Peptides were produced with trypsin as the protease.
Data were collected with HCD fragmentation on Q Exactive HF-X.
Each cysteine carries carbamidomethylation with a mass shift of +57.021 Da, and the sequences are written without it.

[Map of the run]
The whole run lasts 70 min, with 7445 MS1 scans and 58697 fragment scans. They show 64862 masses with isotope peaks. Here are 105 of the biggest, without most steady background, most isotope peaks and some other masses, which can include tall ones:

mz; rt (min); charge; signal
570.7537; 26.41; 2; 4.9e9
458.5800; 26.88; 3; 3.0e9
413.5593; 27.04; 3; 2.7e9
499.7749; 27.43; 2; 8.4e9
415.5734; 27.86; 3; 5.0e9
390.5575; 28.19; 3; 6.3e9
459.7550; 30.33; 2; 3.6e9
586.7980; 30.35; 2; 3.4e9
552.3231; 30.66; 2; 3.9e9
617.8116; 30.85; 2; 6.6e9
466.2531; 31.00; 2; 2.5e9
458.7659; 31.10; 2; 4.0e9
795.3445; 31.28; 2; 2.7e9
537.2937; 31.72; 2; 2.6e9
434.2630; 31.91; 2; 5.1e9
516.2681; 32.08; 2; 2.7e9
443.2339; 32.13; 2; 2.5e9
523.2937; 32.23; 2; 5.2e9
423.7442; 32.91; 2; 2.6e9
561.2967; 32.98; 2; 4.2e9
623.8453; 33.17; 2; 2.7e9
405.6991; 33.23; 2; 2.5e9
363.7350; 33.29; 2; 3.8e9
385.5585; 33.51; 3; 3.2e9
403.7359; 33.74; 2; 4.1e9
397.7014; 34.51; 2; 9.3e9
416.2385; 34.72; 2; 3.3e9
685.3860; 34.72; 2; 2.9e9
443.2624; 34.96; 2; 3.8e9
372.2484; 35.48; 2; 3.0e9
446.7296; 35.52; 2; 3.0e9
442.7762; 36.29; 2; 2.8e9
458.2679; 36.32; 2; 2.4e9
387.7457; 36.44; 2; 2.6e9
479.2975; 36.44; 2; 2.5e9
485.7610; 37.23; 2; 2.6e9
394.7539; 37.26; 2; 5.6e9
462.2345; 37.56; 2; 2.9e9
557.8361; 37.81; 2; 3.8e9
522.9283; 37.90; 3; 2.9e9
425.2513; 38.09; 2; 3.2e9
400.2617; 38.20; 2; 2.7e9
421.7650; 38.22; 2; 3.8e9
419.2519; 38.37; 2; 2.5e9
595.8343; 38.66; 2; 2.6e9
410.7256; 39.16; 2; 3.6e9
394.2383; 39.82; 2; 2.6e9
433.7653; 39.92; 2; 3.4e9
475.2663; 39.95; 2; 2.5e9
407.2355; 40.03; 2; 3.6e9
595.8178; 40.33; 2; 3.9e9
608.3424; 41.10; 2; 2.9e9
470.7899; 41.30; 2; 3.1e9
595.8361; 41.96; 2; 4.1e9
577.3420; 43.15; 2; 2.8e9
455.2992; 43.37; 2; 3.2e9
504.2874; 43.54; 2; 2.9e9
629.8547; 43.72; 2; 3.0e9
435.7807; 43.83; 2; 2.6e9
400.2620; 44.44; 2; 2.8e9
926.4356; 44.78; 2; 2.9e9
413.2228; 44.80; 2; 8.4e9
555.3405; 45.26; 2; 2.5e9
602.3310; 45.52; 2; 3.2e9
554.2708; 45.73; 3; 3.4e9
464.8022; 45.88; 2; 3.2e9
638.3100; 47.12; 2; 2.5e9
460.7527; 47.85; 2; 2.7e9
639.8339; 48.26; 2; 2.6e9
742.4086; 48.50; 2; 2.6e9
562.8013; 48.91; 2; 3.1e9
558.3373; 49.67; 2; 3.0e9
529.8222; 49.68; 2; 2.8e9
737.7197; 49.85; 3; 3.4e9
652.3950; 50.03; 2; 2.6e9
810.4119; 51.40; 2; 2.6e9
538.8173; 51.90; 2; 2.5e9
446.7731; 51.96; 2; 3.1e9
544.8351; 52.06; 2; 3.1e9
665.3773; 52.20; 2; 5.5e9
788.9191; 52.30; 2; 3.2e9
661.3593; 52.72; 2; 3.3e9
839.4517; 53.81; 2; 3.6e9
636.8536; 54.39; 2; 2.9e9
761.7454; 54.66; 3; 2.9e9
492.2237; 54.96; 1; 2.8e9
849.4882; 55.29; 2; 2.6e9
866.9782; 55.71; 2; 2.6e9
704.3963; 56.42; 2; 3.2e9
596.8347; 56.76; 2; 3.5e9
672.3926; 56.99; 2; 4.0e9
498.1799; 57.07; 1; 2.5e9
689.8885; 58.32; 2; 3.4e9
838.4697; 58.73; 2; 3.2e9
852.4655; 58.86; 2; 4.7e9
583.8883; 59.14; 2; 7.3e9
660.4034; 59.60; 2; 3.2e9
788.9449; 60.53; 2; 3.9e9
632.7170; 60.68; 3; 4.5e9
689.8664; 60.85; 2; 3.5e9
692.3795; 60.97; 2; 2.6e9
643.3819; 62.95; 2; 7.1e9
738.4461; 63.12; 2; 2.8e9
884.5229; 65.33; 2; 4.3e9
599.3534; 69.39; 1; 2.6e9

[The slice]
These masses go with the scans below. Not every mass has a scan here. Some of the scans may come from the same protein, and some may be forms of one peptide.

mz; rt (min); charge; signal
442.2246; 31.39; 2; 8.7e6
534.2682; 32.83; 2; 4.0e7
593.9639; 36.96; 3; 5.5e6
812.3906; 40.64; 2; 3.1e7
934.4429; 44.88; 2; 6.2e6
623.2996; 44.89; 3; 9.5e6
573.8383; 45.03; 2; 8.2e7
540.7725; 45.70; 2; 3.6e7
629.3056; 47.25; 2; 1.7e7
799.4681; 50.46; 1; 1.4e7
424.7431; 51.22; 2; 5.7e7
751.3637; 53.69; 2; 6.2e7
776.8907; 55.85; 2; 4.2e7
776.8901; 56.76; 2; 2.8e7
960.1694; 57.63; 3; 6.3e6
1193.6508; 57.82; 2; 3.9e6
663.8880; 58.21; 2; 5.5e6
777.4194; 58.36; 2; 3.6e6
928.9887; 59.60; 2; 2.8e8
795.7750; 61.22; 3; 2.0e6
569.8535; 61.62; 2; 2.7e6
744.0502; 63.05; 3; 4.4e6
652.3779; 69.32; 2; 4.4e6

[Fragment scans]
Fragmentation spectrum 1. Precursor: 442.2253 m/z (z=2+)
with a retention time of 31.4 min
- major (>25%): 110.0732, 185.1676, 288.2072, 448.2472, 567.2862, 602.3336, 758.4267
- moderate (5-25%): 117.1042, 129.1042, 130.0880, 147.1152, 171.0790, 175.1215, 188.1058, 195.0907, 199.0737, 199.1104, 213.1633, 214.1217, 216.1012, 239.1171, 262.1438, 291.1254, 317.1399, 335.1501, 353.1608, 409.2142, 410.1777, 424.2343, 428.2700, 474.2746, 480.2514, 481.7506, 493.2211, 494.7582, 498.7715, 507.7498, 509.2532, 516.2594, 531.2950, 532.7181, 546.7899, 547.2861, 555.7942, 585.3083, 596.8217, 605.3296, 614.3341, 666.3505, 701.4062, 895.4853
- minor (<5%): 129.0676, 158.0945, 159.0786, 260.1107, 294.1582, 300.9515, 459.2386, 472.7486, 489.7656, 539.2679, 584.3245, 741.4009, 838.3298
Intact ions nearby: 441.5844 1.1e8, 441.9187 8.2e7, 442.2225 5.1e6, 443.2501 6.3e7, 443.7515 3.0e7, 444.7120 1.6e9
Identified fragments: y1 147.1152, y2 262.1438, y3 409.2142, y4 480.2514, y5 567.2862, y6 666.3505, y1-H2O 129.1042, y1-NH3 130.0880, b2-H2O 199.0737
Candidate peptides:
* ESVSAFDK via the M+1 peak | 0.90

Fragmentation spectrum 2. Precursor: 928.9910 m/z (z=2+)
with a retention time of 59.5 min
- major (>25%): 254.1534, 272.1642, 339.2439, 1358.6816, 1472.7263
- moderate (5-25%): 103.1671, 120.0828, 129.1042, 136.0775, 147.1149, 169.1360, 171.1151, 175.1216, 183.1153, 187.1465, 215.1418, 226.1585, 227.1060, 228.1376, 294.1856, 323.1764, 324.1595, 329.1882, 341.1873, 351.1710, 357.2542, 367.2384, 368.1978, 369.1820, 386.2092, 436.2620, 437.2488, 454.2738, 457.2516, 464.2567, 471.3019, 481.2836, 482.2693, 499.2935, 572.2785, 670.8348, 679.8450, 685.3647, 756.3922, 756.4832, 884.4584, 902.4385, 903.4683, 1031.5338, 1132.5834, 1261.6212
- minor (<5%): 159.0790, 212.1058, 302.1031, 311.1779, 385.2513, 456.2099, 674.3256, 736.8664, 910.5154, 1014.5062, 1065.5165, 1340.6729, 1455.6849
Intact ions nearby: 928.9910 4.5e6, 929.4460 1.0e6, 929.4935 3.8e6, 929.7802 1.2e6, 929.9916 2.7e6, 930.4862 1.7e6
Identified fragments: y1 147.1149, y2 294.1856, y3 457.2516, y4 572.2785, y5 685.3647, y7 903.4683, y8 1031.5338, y9 1132.5834, y10 1261.6212, y11 1358.6816, y11²⁺ 679.8450, y12 1472.7263, y12²⁺ 736.8664, b2 171.1151, b3 272.1642, b4 385.2513, b5 499.2935, y1-H2O 129.1042, y8-NH3 1014.5062, y11-H2O 1340.6729, y11-H2O²⁺ 670.8348, b3-H2O 254.1534, b4-H2O 367.2384, b5-H2O 481.2836, b5-NH3 482.2693, a4 357.2542, a5 471.3019, int(GT) 159.0790, int(TI-CO) 187.1465, int(NP) 212.1058, int(TI) 215.1418, int(PE) 227.1060, int(IN) 228.1376, int(TIN-H2O) 311.1779, int(TIN) 329.1882, int(GTIN) 386.2092, int(PETQFA) 674.3256, imm F 120.0828, imm Y 136.0775
Candidate peptides:
* LGTINPETQFALDYFK | 0.99

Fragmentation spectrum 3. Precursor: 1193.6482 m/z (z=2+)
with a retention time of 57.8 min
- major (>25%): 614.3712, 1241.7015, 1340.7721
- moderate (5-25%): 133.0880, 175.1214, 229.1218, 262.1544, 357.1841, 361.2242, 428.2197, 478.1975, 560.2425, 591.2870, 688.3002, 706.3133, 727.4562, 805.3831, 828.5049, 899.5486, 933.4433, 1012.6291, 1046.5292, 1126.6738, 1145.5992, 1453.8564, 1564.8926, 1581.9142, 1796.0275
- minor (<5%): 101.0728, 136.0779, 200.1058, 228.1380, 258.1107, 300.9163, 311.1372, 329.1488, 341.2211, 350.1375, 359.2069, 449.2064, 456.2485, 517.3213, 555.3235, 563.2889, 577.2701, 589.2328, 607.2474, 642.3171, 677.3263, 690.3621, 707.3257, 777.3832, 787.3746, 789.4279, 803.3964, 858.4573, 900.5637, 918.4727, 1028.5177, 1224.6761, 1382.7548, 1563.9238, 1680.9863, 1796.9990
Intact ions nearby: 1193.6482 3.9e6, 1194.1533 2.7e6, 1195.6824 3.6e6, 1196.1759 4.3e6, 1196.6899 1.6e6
Identified fragments: y1 175.1214, y2 262.1544, y3 361.2242, y5 517.3213, y6 614.3712, y7 727.4562, y8 828.5049, y9 899.5486, y10 1012.6291, y11 1126.6738, y12 1241.7015, y13 1340.7721, y14 1453.8564, y15 1581.9142, y16 1680.9863, y17 1796.0275, b2 229.1218, b3 357.1841, b4 428.2197, b5 591.2870, b6 706.3133, b7 805.3831, b8 933.4433, b9 1046.5292, b10 1145.5992, y11-NH3²⁺ 555.3235, y12-NH3 1224.6761, y15-NH3 1564.8926, b6-H2O 688.3002, b7-H2O 787.3746, b9-H2O 1028.5177, a5 563.2889, a7 777.3832, int(QA) 200.1058, int(VQ) 228.1380, int(EQ) 258.1107, int(EQA-H2O) 311.1372, int(EQA) 329.1488, int(VQL) 341.2211, int(AYD) 350.1375, int(AYDV) 449.2064, int(DVQL) 456.2485, int(QAYD) 478.1975, imm Q 101.0728, imm Y 136.0779
Candidate peptides:
* VEQAYDVQLVN(deam)NLATLPGVVSR | 0.98

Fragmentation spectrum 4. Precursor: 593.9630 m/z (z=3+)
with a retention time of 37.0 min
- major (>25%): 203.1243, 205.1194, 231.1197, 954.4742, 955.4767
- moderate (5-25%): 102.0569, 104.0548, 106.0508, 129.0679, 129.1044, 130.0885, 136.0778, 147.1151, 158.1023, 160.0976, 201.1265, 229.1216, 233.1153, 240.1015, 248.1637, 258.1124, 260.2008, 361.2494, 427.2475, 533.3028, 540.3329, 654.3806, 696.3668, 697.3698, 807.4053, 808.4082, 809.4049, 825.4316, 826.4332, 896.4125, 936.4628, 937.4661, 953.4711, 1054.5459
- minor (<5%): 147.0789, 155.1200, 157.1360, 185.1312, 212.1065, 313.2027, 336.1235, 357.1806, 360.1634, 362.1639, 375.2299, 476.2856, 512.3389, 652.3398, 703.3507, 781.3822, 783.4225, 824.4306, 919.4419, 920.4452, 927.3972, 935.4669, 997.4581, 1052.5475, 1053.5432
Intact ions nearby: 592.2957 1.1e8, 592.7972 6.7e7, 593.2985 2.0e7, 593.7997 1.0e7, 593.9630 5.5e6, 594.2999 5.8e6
Identified fragments: y1 147.1151, y2 260.2008, y3 375.2299, y5 652.3398, y6 781.3822, y7 896.4125, y8 997.4581, b3 313.2027, b4 427.2475, b5 540.3329, b6 654.3806, b7 783.4225, y1-H2O 129.1044, y1-NH3 130.0885, b4-H2O²⁺ 205.1194, a5 512.3389, imm E 102.0569, imm Y 136.0778
Candidate peptides:
* RGVNLNETDENYDIK | 0.99

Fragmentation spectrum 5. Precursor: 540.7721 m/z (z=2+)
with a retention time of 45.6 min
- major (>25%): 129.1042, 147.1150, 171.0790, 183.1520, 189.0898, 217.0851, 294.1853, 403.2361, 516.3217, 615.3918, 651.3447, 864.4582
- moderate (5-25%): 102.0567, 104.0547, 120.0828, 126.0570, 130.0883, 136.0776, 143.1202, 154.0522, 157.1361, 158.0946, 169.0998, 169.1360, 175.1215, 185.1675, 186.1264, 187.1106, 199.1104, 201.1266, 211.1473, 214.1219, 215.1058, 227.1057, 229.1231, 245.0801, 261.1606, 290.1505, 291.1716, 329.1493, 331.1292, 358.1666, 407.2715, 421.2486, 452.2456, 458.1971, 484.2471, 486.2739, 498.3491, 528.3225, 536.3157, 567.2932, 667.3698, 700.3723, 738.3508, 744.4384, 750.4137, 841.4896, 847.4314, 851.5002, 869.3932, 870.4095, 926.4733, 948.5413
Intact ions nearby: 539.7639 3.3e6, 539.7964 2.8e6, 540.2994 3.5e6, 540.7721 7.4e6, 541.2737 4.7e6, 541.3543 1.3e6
Identified fragments: y1 147.1150, y2 294.1853, y3 407.2715, y4 536.3157, y5 651.3447, y6 750.4137, y7 864.4582, b2 217.0851, b3 331.1292, y1-H2O 129.1042, y1-NH3 130.0883, y7-NH3 847.4314, a2 189.0898, int(NVD) 329.1493, int(DEL) 358.1666, int(ENVD) 458.1971, imm E 102.0567, imm F 120.0828
Candidate peptides:
* SENVDELFK | 0.99

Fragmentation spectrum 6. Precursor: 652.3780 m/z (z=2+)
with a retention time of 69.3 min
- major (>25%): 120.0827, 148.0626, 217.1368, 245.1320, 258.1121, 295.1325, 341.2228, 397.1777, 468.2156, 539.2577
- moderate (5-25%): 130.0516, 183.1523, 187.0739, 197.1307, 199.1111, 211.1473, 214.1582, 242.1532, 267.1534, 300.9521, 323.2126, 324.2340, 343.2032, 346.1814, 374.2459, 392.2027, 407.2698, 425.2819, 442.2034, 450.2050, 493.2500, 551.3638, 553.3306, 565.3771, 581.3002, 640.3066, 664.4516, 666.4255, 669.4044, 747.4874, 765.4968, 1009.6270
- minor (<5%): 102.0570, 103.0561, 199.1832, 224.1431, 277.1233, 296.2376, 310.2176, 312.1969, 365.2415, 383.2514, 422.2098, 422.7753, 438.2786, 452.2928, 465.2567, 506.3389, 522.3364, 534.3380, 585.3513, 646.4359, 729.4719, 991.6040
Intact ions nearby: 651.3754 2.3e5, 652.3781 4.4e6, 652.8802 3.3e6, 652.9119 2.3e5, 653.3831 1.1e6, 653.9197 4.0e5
Identified fragments: y1 148.0626, y2 295.1325, y3 442.2034, y4 539.2577, y5 640.3066, b2 242.1532, b3 341.2228, b4 438.2786, b5 551.3638, b6 664.4516, b7 765.4968, b9 1009.6270, y1-H2O 130.0516, y2-H2O 277.1233, b2-H2O 224.1431, b3-H2O 323.2126, b5-NH3 534.3380, b6-H2O 646.4359, b7-H2O 747.4874, b9-H2O 991.6040, a2 214.1582, int(PI-CO) 183.1523, int(VP) 197.1307, int(TP) 199.1111, int(PI) 211.1473, int(PF-CO) 217.1368, int(PF) 245.1320, int(IVP) 310.2176, int(ITP) 312.1969, int(PII) 324.2340, int(TPF) 346.1814, int(PFF) 392.2027, int(PIIT) 425.2819, int(TPFF) 493.2500, int(PIITP) 522.3364, int(PIITPF) 669.4044, imm E 102.0570, imm F 120.0827
Candidate peptides:
* QIVPIITPFFE | 0.99

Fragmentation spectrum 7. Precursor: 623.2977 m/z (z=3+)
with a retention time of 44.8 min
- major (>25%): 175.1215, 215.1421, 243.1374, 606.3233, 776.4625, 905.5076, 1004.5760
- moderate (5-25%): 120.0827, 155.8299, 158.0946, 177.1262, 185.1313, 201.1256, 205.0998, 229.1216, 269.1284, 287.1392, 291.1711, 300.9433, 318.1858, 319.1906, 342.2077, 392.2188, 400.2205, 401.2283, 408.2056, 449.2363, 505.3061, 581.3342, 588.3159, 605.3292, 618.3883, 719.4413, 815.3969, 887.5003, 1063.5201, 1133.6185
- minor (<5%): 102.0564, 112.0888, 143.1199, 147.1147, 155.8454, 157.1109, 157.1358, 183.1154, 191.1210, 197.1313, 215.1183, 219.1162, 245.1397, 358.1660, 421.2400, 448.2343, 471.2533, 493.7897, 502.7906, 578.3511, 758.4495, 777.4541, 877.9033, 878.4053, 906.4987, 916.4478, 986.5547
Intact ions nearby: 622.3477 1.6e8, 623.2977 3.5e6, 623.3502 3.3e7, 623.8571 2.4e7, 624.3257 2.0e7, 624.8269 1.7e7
Identified fragments: y1 147.1147, y14²⁺ 877.9033, b2 229.1216, b3 358.1660, b4 471.2533, a2 201.1256, imm E 102.0564, y14²⁺ isotope 878.4053
Candidate peptides:
* IDEILAHYAECNYEK | 0.90
Probable second peptide in the scan: LEVEGTLITGSK, 2+, precursor 623.86. Ions: b2 243.1374, y3 291.1711, b3 342.2077, y4 392.2188, y5 505.3061, y6 618.3883, y7 719.4413, y8 776.4625, y9 905.5076, y10 1004.5760, y11 1133.6185

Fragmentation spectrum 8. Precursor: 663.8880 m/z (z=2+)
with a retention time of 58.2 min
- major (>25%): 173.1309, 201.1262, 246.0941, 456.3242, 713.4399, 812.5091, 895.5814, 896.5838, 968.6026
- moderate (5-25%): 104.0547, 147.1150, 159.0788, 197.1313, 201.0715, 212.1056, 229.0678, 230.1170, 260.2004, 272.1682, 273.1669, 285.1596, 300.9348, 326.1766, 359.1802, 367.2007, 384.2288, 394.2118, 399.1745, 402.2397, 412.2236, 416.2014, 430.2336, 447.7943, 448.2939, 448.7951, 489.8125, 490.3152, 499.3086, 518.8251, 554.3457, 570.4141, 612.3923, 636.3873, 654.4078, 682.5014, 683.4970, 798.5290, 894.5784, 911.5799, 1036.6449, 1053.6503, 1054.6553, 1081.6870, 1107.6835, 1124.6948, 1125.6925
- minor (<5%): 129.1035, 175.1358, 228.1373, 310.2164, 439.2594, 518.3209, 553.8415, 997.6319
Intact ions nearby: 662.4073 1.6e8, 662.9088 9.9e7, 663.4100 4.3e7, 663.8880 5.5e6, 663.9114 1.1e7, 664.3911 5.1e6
Identified fragments: y4 499.3086, y5 612.3923, y6 713.4399, y7 812.5091, y8 911.5799, y9 968.6026, y10 1081.6870, b2 246.0941, b3 359.1802, b4 416.2014, b2-NH3 229.0678, b4-NH3 399.1745, int(NLG) 285.1596, int(NLGV) 384.2288, imm M 104.0547
Candidate peptides:
* MNLGVVTLNLPR | 0.90

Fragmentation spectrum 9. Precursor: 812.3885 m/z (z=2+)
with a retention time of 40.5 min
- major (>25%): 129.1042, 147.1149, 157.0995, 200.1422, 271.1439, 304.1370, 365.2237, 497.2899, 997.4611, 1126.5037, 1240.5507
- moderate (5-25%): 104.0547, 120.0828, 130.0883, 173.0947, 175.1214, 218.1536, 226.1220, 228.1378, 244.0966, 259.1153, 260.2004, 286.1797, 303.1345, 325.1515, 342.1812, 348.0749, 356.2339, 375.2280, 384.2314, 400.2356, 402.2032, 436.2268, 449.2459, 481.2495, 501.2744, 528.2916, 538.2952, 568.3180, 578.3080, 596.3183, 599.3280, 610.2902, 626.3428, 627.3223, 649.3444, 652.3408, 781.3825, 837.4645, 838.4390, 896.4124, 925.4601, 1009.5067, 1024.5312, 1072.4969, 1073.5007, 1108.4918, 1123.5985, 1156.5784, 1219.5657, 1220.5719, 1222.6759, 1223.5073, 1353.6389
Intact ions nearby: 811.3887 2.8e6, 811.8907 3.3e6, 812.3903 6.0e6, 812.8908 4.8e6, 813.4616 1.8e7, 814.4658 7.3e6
Against scan 4, the neutral mass is about 156.10 Da lighter. The peaks in common include that scan's y1, y2, y3, y5, y6, y7 and y8. Moved by the same mass: that scan's b3 to 157.0995 (b2 here), b4 to 271.1439 (b3 here), b5 to 384.2314 (b4 here), b7 to 627.3223 (b6 here).
Identified fragments: y1 147.1149, y2 260.2004, y3 375.2280, y4 538.2952, y5 652.3408, y6 781.3825, y7 896.4124, y8 997.4611, y9 1126.5037, y10 1240.5507, y11 1353.6389, b2 157.0995, b3 271.1439, b4 384.2314, b6 627.3223, y1-NH3 130.0883, y9-H2O 1108.4918, b5-NH3 481.2495, b6-NH3 610.2902, a2 129.1042, a4 356.2339, int(NL-CO) 200.1422, int(NL) 228.1378, int(NE) 244.0966, int(NLN) 342.1812
Candidate peptides:
* GVNLNETDENYDIK | 0.99
Probable second peptide in the scan: TAMVFGQM(ox)NEPPGAR, 2+, precursor 811.39. Ions: b2 173.0947, y1 175.1214, b3 304.1370, y4 400.2356, y5 497.2899, y10 1072.4969, y11 1219.5657

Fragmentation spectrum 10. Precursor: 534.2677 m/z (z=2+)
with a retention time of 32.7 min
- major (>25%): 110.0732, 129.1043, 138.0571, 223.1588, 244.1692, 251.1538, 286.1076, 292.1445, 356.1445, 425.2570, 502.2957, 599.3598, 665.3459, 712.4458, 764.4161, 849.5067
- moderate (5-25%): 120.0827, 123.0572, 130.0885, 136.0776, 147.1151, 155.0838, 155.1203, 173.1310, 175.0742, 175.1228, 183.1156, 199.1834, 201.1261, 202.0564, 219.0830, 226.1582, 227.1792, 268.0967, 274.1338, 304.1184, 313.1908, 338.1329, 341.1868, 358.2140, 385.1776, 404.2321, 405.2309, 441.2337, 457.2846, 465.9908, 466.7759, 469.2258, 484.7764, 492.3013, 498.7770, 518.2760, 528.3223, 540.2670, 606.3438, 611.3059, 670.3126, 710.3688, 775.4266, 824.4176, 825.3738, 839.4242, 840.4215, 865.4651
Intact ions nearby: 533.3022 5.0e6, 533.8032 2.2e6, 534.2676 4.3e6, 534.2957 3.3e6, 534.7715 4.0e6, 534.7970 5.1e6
Identified fragments: y1 175.1228, y3 404.2321, y4 518.2760, y5 665.3459, y6 764.4161, y7 865.4651, b3 304.1184, b3-H2O 286.1076, b4-H2O 385.1776, a2 175.0742, imm F 120.0827
Candidate peptides:
* DSTVFNTQR | 0.99

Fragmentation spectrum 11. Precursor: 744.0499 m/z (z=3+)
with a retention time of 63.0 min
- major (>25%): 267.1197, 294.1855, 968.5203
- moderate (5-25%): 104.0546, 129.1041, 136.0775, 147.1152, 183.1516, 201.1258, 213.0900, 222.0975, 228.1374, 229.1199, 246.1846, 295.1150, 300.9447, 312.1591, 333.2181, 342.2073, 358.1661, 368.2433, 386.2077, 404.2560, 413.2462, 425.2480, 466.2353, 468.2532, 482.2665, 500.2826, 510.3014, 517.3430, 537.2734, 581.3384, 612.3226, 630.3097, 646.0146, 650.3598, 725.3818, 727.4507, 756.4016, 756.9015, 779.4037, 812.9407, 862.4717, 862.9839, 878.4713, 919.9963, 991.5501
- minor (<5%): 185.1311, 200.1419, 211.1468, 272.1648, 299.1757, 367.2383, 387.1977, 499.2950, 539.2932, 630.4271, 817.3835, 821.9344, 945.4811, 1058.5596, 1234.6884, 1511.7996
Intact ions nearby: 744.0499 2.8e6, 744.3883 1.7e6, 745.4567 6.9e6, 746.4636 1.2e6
Identified fragments: y1 147.1152, y2 294.1855, y4 466.2353, y5 537.2734, y6 650.3598, y7 779.4037, y8 878.4713, y9 991.5501, y11 1234.6884, y13 1511.7996, y13²⁺ 756.4016, y14²⁺ 812.9407, y15²⁺ 862.4717, y16²⁺ 919.9963, y17²⁺ 968.5203, y17³⁺ 646.0146, b2 295.1150, y1-H2O 129.1041, a2 267.1197, int(IA) 185.1311, int(LN-CO) 200.1419, int(VE-CO) 201.1258, int(PD) 213.0900, int(LN) 228.1374, int(VE) 229.1199, int(PDV) 312.1591, int(LVE) 342.2073, int(VEIA) 413.2462, int(PDVL) 425.2480, int(PDVLN) 539.2932, imm M 104.0546, imm Y 136.0775, y13²⁺ isotope 756.9015
Candidate peptides:
* MYPDVLNYDKLVEIAGDFK | 0.99

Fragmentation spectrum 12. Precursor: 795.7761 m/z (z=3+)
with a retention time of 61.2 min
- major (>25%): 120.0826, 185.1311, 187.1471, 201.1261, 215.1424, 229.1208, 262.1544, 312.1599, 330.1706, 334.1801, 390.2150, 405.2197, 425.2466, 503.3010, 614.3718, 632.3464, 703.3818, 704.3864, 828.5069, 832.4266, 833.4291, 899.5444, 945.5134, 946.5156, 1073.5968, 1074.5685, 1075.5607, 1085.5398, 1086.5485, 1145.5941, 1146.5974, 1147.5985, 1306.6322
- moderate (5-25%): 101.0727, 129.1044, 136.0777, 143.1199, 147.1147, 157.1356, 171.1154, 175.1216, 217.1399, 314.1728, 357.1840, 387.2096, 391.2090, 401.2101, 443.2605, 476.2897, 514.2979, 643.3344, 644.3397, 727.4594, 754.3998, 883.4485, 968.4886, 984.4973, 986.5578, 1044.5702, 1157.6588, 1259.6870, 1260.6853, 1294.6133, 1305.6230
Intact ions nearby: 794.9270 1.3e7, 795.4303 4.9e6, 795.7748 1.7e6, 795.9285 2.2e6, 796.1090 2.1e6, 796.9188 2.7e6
Compared with scan 3, this peptide measures about 0.98 Da lighter. Shared peaks include scan 3's b3, b10, y1, y2, y6, y7, y8 and y9.
Identified fragments: y1 175.1216, y2 262.1544, y6 614.3718, y7 727.4594, y8 828.5069, y9 899.5444, b2 229.1208, b3 357.1840, b10 1145.5941, a2 201.1261, imm Q 101.0727, imm Y 136.0777
Candidate peptides:
* VEQAYDVQLVNNLATLPGVVSR | 0.90
Probable second peptide in the scan: DITLAELEAELQSR, 2+, precursor 794.43. Ions: b3 330.1706, y3 390.2150, y4 503.3010, b5 514.2979, y5 632.3464, y6 703.3818, y7 832.4266, y8 945.5134

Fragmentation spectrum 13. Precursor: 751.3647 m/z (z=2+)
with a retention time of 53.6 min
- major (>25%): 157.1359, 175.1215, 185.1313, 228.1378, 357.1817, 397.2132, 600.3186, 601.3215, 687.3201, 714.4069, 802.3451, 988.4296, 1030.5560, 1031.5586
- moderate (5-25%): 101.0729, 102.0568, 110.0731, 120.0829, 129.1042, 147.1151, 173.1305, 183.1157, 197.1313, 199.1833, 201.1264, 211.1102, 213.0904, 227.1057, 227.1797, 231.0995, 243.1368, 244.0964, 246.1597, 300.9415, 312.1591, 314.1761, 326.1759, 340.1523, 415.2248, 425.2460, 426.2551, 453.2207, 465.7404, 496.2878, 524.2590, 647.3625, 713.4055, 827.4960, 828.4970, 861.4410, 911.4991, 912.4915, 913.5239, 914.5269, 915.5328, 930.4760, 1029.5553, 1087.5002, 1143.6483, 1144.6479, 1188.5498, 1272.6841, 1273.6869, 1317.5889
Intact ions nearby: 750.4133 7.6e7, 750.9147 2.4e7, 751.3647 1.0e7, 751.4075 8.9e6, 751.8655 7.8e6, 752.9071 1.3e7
Identified fragments: y1 175.1215, y3 453.2207, y4 524.2590, y5 687.3201, y6 802.3451, y7 988.4296, y8 1087.5002, y9 1188.5498, y10 1317.5889, b2 185.1313, b3 314.1761, b4 415.2248, b4-H2O 397.2132, b5-H2O 496.2878, a2 157.1359, imm E 102.0568
Candidate peptides:
* ALETVWDYAYDR | 0.99

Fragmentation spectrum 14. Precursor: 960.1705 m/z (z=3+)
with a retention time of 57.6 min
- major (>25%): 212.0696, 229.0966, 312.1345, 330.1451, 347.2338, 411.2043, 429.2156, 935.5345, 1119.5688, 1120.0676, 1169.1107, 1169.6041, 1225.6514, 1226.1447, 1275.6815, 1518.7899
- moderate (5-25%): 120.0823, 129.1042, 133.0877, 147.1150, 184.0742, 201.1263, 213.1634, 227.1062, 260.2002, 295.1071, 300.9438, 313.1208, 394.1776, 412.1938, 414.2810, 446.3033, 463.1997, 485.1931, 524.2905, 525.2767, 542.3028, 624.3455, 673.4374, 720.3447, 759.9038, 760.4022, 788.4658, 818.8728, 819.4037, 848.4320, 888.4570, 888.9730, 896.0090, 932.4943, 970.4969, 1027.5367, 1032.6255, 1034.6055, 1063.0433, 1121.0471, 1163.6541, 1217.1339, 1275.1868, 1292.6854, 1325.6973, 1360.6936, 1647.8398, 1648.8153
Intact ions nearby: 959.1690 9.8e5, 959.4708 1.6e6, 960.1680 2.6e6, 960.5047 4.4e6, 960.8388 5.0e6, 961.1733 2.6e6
Identified fragments: y1 147.1150, y2 260.2002, y3 347.2338, y4 446.3033, y6 673.4374, y7 788.4658, y8 935.5345, y9 1034.6055, y10 1163.6541, y11 1292.6854, y13 1518.7899, y13²⁺ 759.9038, y14 1647.8398, y19²⁺ 1119.5688, y20²⁺ 1169.1107, y21²⁺ 1225.6514, y22²⁺ 1275.1868, y23²⁺ 1325.6973, b2 229.0966, b3 330.1451, b4 429.2156, b5 542.3028, b12 1360.6936, y1-H2O 129.1042, y11-NH3 1275.6815, y21-NH3²⁺ 1217.1339, b2-NH3 212.0696, b3-H2O 312.1345, b3-NH3 313.1208, b4-H2O 411.2043, b4-NH3 412.1938, b5-H2O 524.2905, b5-NH3 525.2767, b6-NH3 624.3455, int(TV) 201.1263, int(VL) 213.1634, int(EP) 227.1062, int(NANY) 463.1997, int(EPEE) 485.1931, imm F 120.0823, y13²⁺ isotope 760.4022, y19²⁺ isotope 1120.0676, y20²⁺ isotope 1169.6041, y21²⁺ isotope 1226.1447
Candidate peptides:
* NNTVLVNANYKEPEEEVFDNIVSIK | 0.99

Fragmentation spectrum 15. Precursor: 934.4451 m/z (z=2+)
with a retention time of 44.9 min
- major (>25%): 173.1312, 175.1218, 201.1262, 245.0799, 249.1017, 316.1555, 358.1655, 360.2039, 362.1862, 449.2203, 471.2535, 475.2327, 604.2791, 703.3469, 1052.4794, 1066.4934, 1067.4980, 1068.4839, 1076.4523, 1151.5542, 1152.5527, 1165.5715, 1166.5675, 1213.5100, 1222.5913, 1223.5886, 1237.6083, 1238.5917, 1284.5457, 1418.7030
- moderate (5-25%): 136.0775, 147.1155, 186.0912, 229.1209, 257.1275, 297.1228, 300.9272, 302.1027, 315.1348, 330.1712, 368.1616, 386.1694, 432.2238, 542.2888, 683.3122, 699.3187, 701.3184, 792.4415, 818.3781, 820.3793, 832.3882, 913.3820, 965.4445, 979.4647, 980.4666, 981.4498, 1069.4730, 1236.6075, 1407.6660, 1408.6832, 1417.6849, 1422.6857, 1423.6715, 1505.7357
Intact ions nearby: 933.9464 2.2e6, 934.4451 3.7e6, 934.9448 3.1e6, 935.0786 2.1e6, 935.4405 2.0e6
Same neutral mass as scan 7, at another charge and at about the same time. Recurring here: that scan's b2, b3, b4 and y1.
Identified fragments: y1 147.1155, y7 913.3820, y8 1076.4523, y9 1213.5100, y10 1284.5457, y11²⁺ 699.3187, y13²⁺ 820.3793, b2 229.1209, b3 358.1655, b4 471.2535, b7 792.4415, a2 201.1262, a3 330.1712, imm Y 136.0775
Candidate peptides:
* IDEILAHYAECNYEK | 0.99

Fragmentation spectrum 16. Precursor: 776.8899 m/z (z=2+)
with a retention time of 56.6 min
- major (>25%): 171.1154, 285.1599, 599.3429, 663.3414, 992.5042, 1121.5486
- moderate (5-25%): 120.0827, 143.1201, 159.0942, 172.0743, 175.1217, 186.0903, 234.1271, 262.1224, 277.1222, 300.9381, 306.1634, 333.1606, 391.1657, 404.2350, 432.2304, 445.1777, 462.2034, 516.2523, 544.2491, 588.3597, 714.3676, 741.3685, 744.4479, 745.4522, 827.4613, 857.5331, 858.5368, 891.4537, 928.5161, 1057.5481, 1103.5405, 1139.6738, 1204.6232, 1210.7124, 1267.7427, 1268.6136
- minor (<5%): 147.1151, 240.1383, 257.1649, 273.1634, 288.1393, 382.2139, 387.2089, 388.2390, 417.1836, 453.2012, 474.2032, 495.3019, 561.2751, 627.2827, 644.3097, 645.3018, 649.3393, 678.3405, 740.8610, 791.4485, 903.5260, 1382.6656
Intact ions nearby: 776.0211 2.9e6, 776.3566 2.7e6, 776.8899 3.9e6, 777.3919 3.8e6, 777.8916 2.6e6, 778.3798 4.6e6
Identified fragments: y1 175.1217, y2 306.1634, y3 453.2012, y5 663.3414, y7 891.4537, y8 992.5042, y9 1121.5486, y10 1268.6136, y11 1382.6656, b2 171.1154, b3 285.1599, b4 432.2304, b5 561.2751, y5-CH4SO 599.3429, y6-CH4SO 714.3676, y7-CH4SO 827.4613, y9-CH4SO 1057.5481, y9-H2O 1103.5405, y10-CH4SO 1204.6232, b5-NH3 544.2491, b6-H2O 644.3097, b6-NH3 645.3018, a2 143.1201, a3 257.1649, a4 404.2350, int(AN) 186.0903, int(NF-CO) 234.1271, int(NF) 262.1224, int(FE) 277.1222, int(ANF) 333.1606, int(NFE) 391.1657, int(ANFE) 462.2034, imm F 120.0827
Candidate peptides:
* VANFETLDPLM(ox)MR | 0.95

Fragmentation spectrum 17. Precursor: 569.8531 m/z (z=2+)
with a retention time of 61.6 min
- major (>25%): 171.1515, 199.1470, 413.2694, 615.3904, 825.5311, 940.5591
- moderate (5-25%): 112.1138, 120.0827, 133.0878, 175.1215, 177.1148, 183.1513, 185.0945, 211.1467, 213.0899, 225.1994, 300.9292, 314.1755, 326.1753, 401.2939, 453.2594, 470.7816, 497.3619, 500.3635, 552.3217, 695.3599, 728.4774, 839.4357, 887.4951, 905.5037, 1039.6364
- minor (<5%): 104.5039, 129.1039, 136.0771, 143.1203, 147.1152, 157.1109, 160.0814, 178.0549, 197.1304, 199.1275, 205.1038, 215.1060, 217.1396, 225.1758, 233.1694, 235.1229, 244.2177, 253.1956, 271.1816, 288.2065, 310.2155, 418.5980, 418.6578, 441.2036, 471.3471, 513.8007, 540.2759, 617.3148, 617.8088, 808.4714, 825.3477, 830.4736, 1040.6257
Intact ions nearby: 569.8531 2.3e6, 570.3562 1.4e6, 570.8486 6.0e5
Identified fragments: y1 175.1215, y2 288.2065, y3 401.2939, y4 500.3635, y5 615.3904, y6 728.4774, y7 825.5311, y7²⁺ 413.2694, y8 940.5591, y8²⁺ 470.7816, y9 1039.6364, b2 199.1470, b3 314.1755, y1-H2O 157.1109, y2-NH3 271.1816, a2 171.1515, int(PL-CO) 183.1513, int(DP-CO) 185.0945, int(PL) 211.1467, int(DP) 213.0899, int(VD) 215.1060, int(DPL) 326.1753, int(DPLD) 441.2036
Candidate peptides:
* VVDPLDVLIR | 0.99

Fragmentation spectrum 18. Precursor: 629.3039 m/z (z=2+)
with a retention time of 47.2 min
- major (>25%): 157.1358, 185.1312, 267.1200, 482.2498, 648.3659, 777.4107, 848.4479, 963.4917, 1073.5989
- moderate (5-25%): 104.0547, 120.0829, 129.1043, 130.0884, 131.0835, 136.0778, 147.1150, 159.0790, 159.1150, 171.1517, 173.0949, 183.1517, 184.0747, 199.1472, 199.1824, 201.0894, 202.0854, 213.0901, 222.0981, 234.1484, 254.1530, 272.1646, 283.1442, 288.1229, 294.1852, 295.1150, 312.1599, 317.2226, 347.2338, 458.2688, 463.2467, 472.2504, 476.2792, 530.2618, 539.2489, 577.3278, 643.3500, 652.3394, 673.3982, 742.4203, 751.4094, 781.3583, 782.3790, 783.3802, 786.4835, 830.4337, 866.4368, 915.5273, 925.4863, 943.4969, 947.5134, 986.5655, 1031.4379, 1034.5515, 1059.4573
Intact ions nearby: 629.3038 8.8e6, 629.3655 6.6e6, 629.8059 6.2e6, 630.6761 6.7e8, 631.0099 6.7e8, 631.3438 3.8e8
Relative to scan 11, this peptide measures about 972.53 Da lighter. Recurring here: scan 11's b2 and y1. Shifted by that mass, divided by the ion's charge: scan 11's y17²⁺ to 482.2498 (y8²⁺ here).
Identified fragments: y1 147.1150, y4 539.2489, y5 652.3394, y6 751.4094, y7 866.4368, y8 963.4917, y8²⁺ 482.2498, b2 295.1150, y1-H2O 129.1043, y1-NH3 130.0884, a2 267.1200, int(PDV) 312.1599, imm M 104.0547, imm Y 136.0778
Candidate peptides:
* MYPDVLNYDK | 0.99

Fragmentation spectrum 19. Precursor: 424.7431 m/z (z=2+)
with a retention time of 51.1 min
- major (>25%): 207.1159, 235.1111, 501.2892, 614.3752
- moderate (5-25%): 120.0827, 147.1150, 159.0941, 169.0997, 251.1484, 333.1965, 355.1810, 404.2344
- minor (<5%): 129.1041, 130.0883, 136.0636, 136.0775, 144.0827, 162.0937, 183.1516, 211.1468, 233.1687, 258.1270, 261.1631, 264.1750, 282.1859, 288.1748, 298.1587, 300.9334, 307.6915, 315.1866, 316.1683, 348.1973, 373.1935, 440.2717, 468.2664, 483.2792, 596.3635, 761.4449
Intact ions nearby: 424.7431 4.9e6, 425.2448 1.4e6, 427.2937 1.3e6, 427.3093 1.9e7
Identified fragments: y1 147.1150, y2 333.1965, y3 404.2344, y4 501.2892, y4²⁺ 251.1484, y5 614.3752, y5²⁺ 307.6915, y6 761.4449, b2 235.1111, b3 348.1973, y1-H2O 129.1041, y1-NH3 130.0883, y2-H2O 315.1866, y2-NH3 316.1683, y4-H2O 483.2792, a2 207.1159, int(PA) 169.0997, int(LP-CO) 183.1516, int(LP) 211.1468, int(FL-CO) 233.1687, int(AW) 258.1270, int(FL) 261.1631, int(LPA) 282.1859, int(PAW) 355.1810, int(LPAW) 468.2664, imm F 120.0827, imm W 159.0941
Candidate peptides:
* SFLPAWK | 0.99

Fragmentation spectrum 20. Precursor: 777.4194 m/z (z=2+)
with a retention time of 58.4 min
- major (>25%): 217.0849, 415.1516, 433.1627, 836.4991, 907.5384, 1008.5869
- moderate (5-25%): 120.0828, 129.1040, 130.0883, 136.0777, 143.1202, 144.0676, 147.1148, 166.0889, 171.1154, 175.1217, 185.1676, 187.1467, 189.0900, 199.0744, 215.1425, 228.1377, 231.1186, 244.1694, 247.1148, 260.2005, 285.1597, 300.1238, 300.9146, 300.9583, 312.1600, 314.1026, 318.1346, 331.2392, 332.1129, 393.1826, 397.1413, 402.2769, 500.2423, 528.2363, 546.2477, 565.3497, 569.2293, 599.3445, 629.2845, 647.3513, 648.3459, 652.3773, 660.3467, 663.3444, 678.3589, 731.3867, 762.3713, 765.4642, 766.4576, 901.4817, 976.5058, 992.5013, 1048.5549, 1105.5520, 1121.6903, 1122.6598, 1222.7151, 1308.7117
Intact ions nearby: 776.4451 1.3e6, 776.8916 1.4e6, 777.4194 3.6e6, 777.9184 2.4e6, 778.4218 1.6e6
Identified fragments: y1 147.1148, y2 260.2005, y3 331.2392, y4 402.2769, y6 652.3773, y7 765.4642, y8 836.4991, y9 907.5384, y10 1008.5869, y12 1222.7151, b2 217.0849, b3 332.1129, b4 433.1627, b5 546.2477, y1-H2O 129.1040, y1-NH3 130.0883, b2-H2O 199.0744, b3-H2O 314.1026, b4-H2O 415.1516, b5-H2O 528.2363, b6-H2O 629.2845, a2 189.0900, int(TI-CO) 187.1467, int(TI) 215.1425, int(TDT-H2O) 300.1238, int(TDT) 318.1346, int(SYAA) 393.1826, imm Y 136.0777
Candidate peptides:
* DTDTITAALSYAALK | 0.99

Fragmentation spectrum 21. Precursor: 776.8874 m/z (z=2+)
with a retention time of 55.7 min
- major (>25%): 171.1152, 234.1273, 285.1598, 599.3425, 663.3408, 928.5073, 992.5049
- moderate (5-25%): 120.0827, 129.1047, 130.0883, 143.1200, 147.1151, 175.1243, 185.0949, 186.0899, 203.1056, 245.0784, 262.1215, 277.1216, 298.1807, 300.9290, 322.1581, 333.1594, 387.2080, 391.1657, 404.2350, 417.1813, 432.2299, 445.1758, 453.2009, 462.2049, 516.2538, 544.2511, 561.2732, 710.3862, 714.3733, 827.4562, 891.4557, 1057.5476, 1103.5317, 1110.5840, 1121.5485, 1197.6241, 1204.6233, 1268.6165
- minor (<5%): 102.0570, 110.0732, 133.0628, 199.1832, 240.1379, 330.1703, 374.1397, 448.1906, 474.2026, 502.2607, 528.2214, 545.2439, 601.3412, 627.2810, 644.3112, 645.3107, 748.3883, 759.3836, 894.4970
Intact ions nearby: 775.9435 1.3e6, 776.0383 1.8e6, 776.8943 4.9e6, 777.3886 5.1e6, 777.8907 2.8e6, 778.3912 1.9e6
Same precursor as scan 16. A modification may sit on another residue here, which would move the fragments between the two sites. The peaks in common include that scan's b4, b5, y3, y5, y7, y8, y9 and y10.
Identified fragments: y2 322.1581, y3 453.2009, y5 663.3408, y7 891.4557, y8 992.5049, y9 1121.5485, y10 1268.6165, b2 171.1152, b3 285.1598, b4 432.2299, b5 561.2732, y5-CH4SO 599.3425, y6-CH4SO 714.3733, y7-CH4SO 827.4562, y8-CH4SO 928.5073, y9-CH4SO 1057.5476, y9-H2O 1103.5317, y10-CH4SO 1204.6233, b5-NH3 544.2511, b6-H2O 644.3112, a2 143.1200, a4 404.2350, int(AN) 186.0899, int(NF-CO) 234.1273, int(NF) 262.1215, int(FE) 277.1216, int(TLD) 330.1703, int(ANF) 333.1594, int(NFE) 391.1657, int(ANFE) 462.2049, imm E 102.0570, imm F 120.0827
Candidate peptides:
* VANFETLDPLMM(ox)R | 0.95
* VANFETLDPLM(ox)MR | 0.05
Localization is not certain.

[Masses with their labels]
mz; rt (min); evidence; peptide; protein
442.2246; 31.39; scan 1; ESVSAFDK via the M+1 peak; nrdD
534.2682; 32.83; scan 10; DSTVFNTQR; nrdD
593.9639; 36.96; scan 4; RGVNLNETDENYDIK; nrdD
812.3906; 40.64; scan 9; GVNLNETDENYDIK; nrdD
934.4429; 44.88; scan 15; IDEILAHYAECNYEK; nrdD
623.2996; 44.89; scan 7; IDEILAHYAECNYEK; nrdD
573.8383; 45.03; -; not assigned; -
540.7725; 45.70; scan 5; SENVDELFK; nrdD
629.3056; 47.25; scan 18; MYPDVLNYDK; nrdD
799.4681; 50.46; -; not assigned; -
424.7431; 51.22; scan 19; SFLPAWK; nrdD
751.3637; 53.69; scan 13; ALETVWDYAYDR; nrdD
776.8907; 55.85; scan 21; VANFETLDPLMM(ox)R (site uncertain); ppaC
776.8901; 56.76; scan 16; VANFETLDPLM(ox)MR; ppaC
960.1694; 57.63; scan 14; NNTVLVNANYKEPEEEVFDNIVSIK; DUF2977 domain-containing protein (A0A1D2KT38)
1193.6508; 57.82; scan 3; VEQAYDVQLVN(deam)NLATLPGVVSR; ppaC
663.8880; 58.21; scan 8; MNLGVVTLNLPR; nrdD
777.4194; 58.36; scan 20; DTDTITAALSYAALK; ppaC
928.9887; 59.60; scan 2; LGTINPETQFALDYFK; ppaC
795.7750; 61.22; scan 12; VEQAYDVQLVNNLATLPGVVSR; ppaC
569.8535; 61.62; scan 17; VVDPLDVLIR; ppaC
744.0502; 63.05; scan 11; MYPDVLNYDKLVEIAGDFK; nrdD
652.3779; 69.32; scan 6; QIVPIITPFFE; ppaC

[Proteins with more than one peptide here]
- Scans 1, 4, 5, 7, 8, 9, 10, 11, 13, 15, 18 and 19: 11 peptides of Anaerobic ribonucleoside-triphosphate reductase (nrdD, A0A291BWD3). These scans cover residues 32-40, 139-153, 248-262, 273-291, 298-304, 316-327, 385-393, 494-501 and 531-542 of its 623 residues.
- Scans 2, 3, 6, 12, 16, 17, 20 and 21: 6 peptides of inorganic diphosphatase (ppaC, A0A2X0QK27). These scans cover residues 22-36, 48-63, 109-121, 230-239, 283-304 and 307-317 of its 317 residues.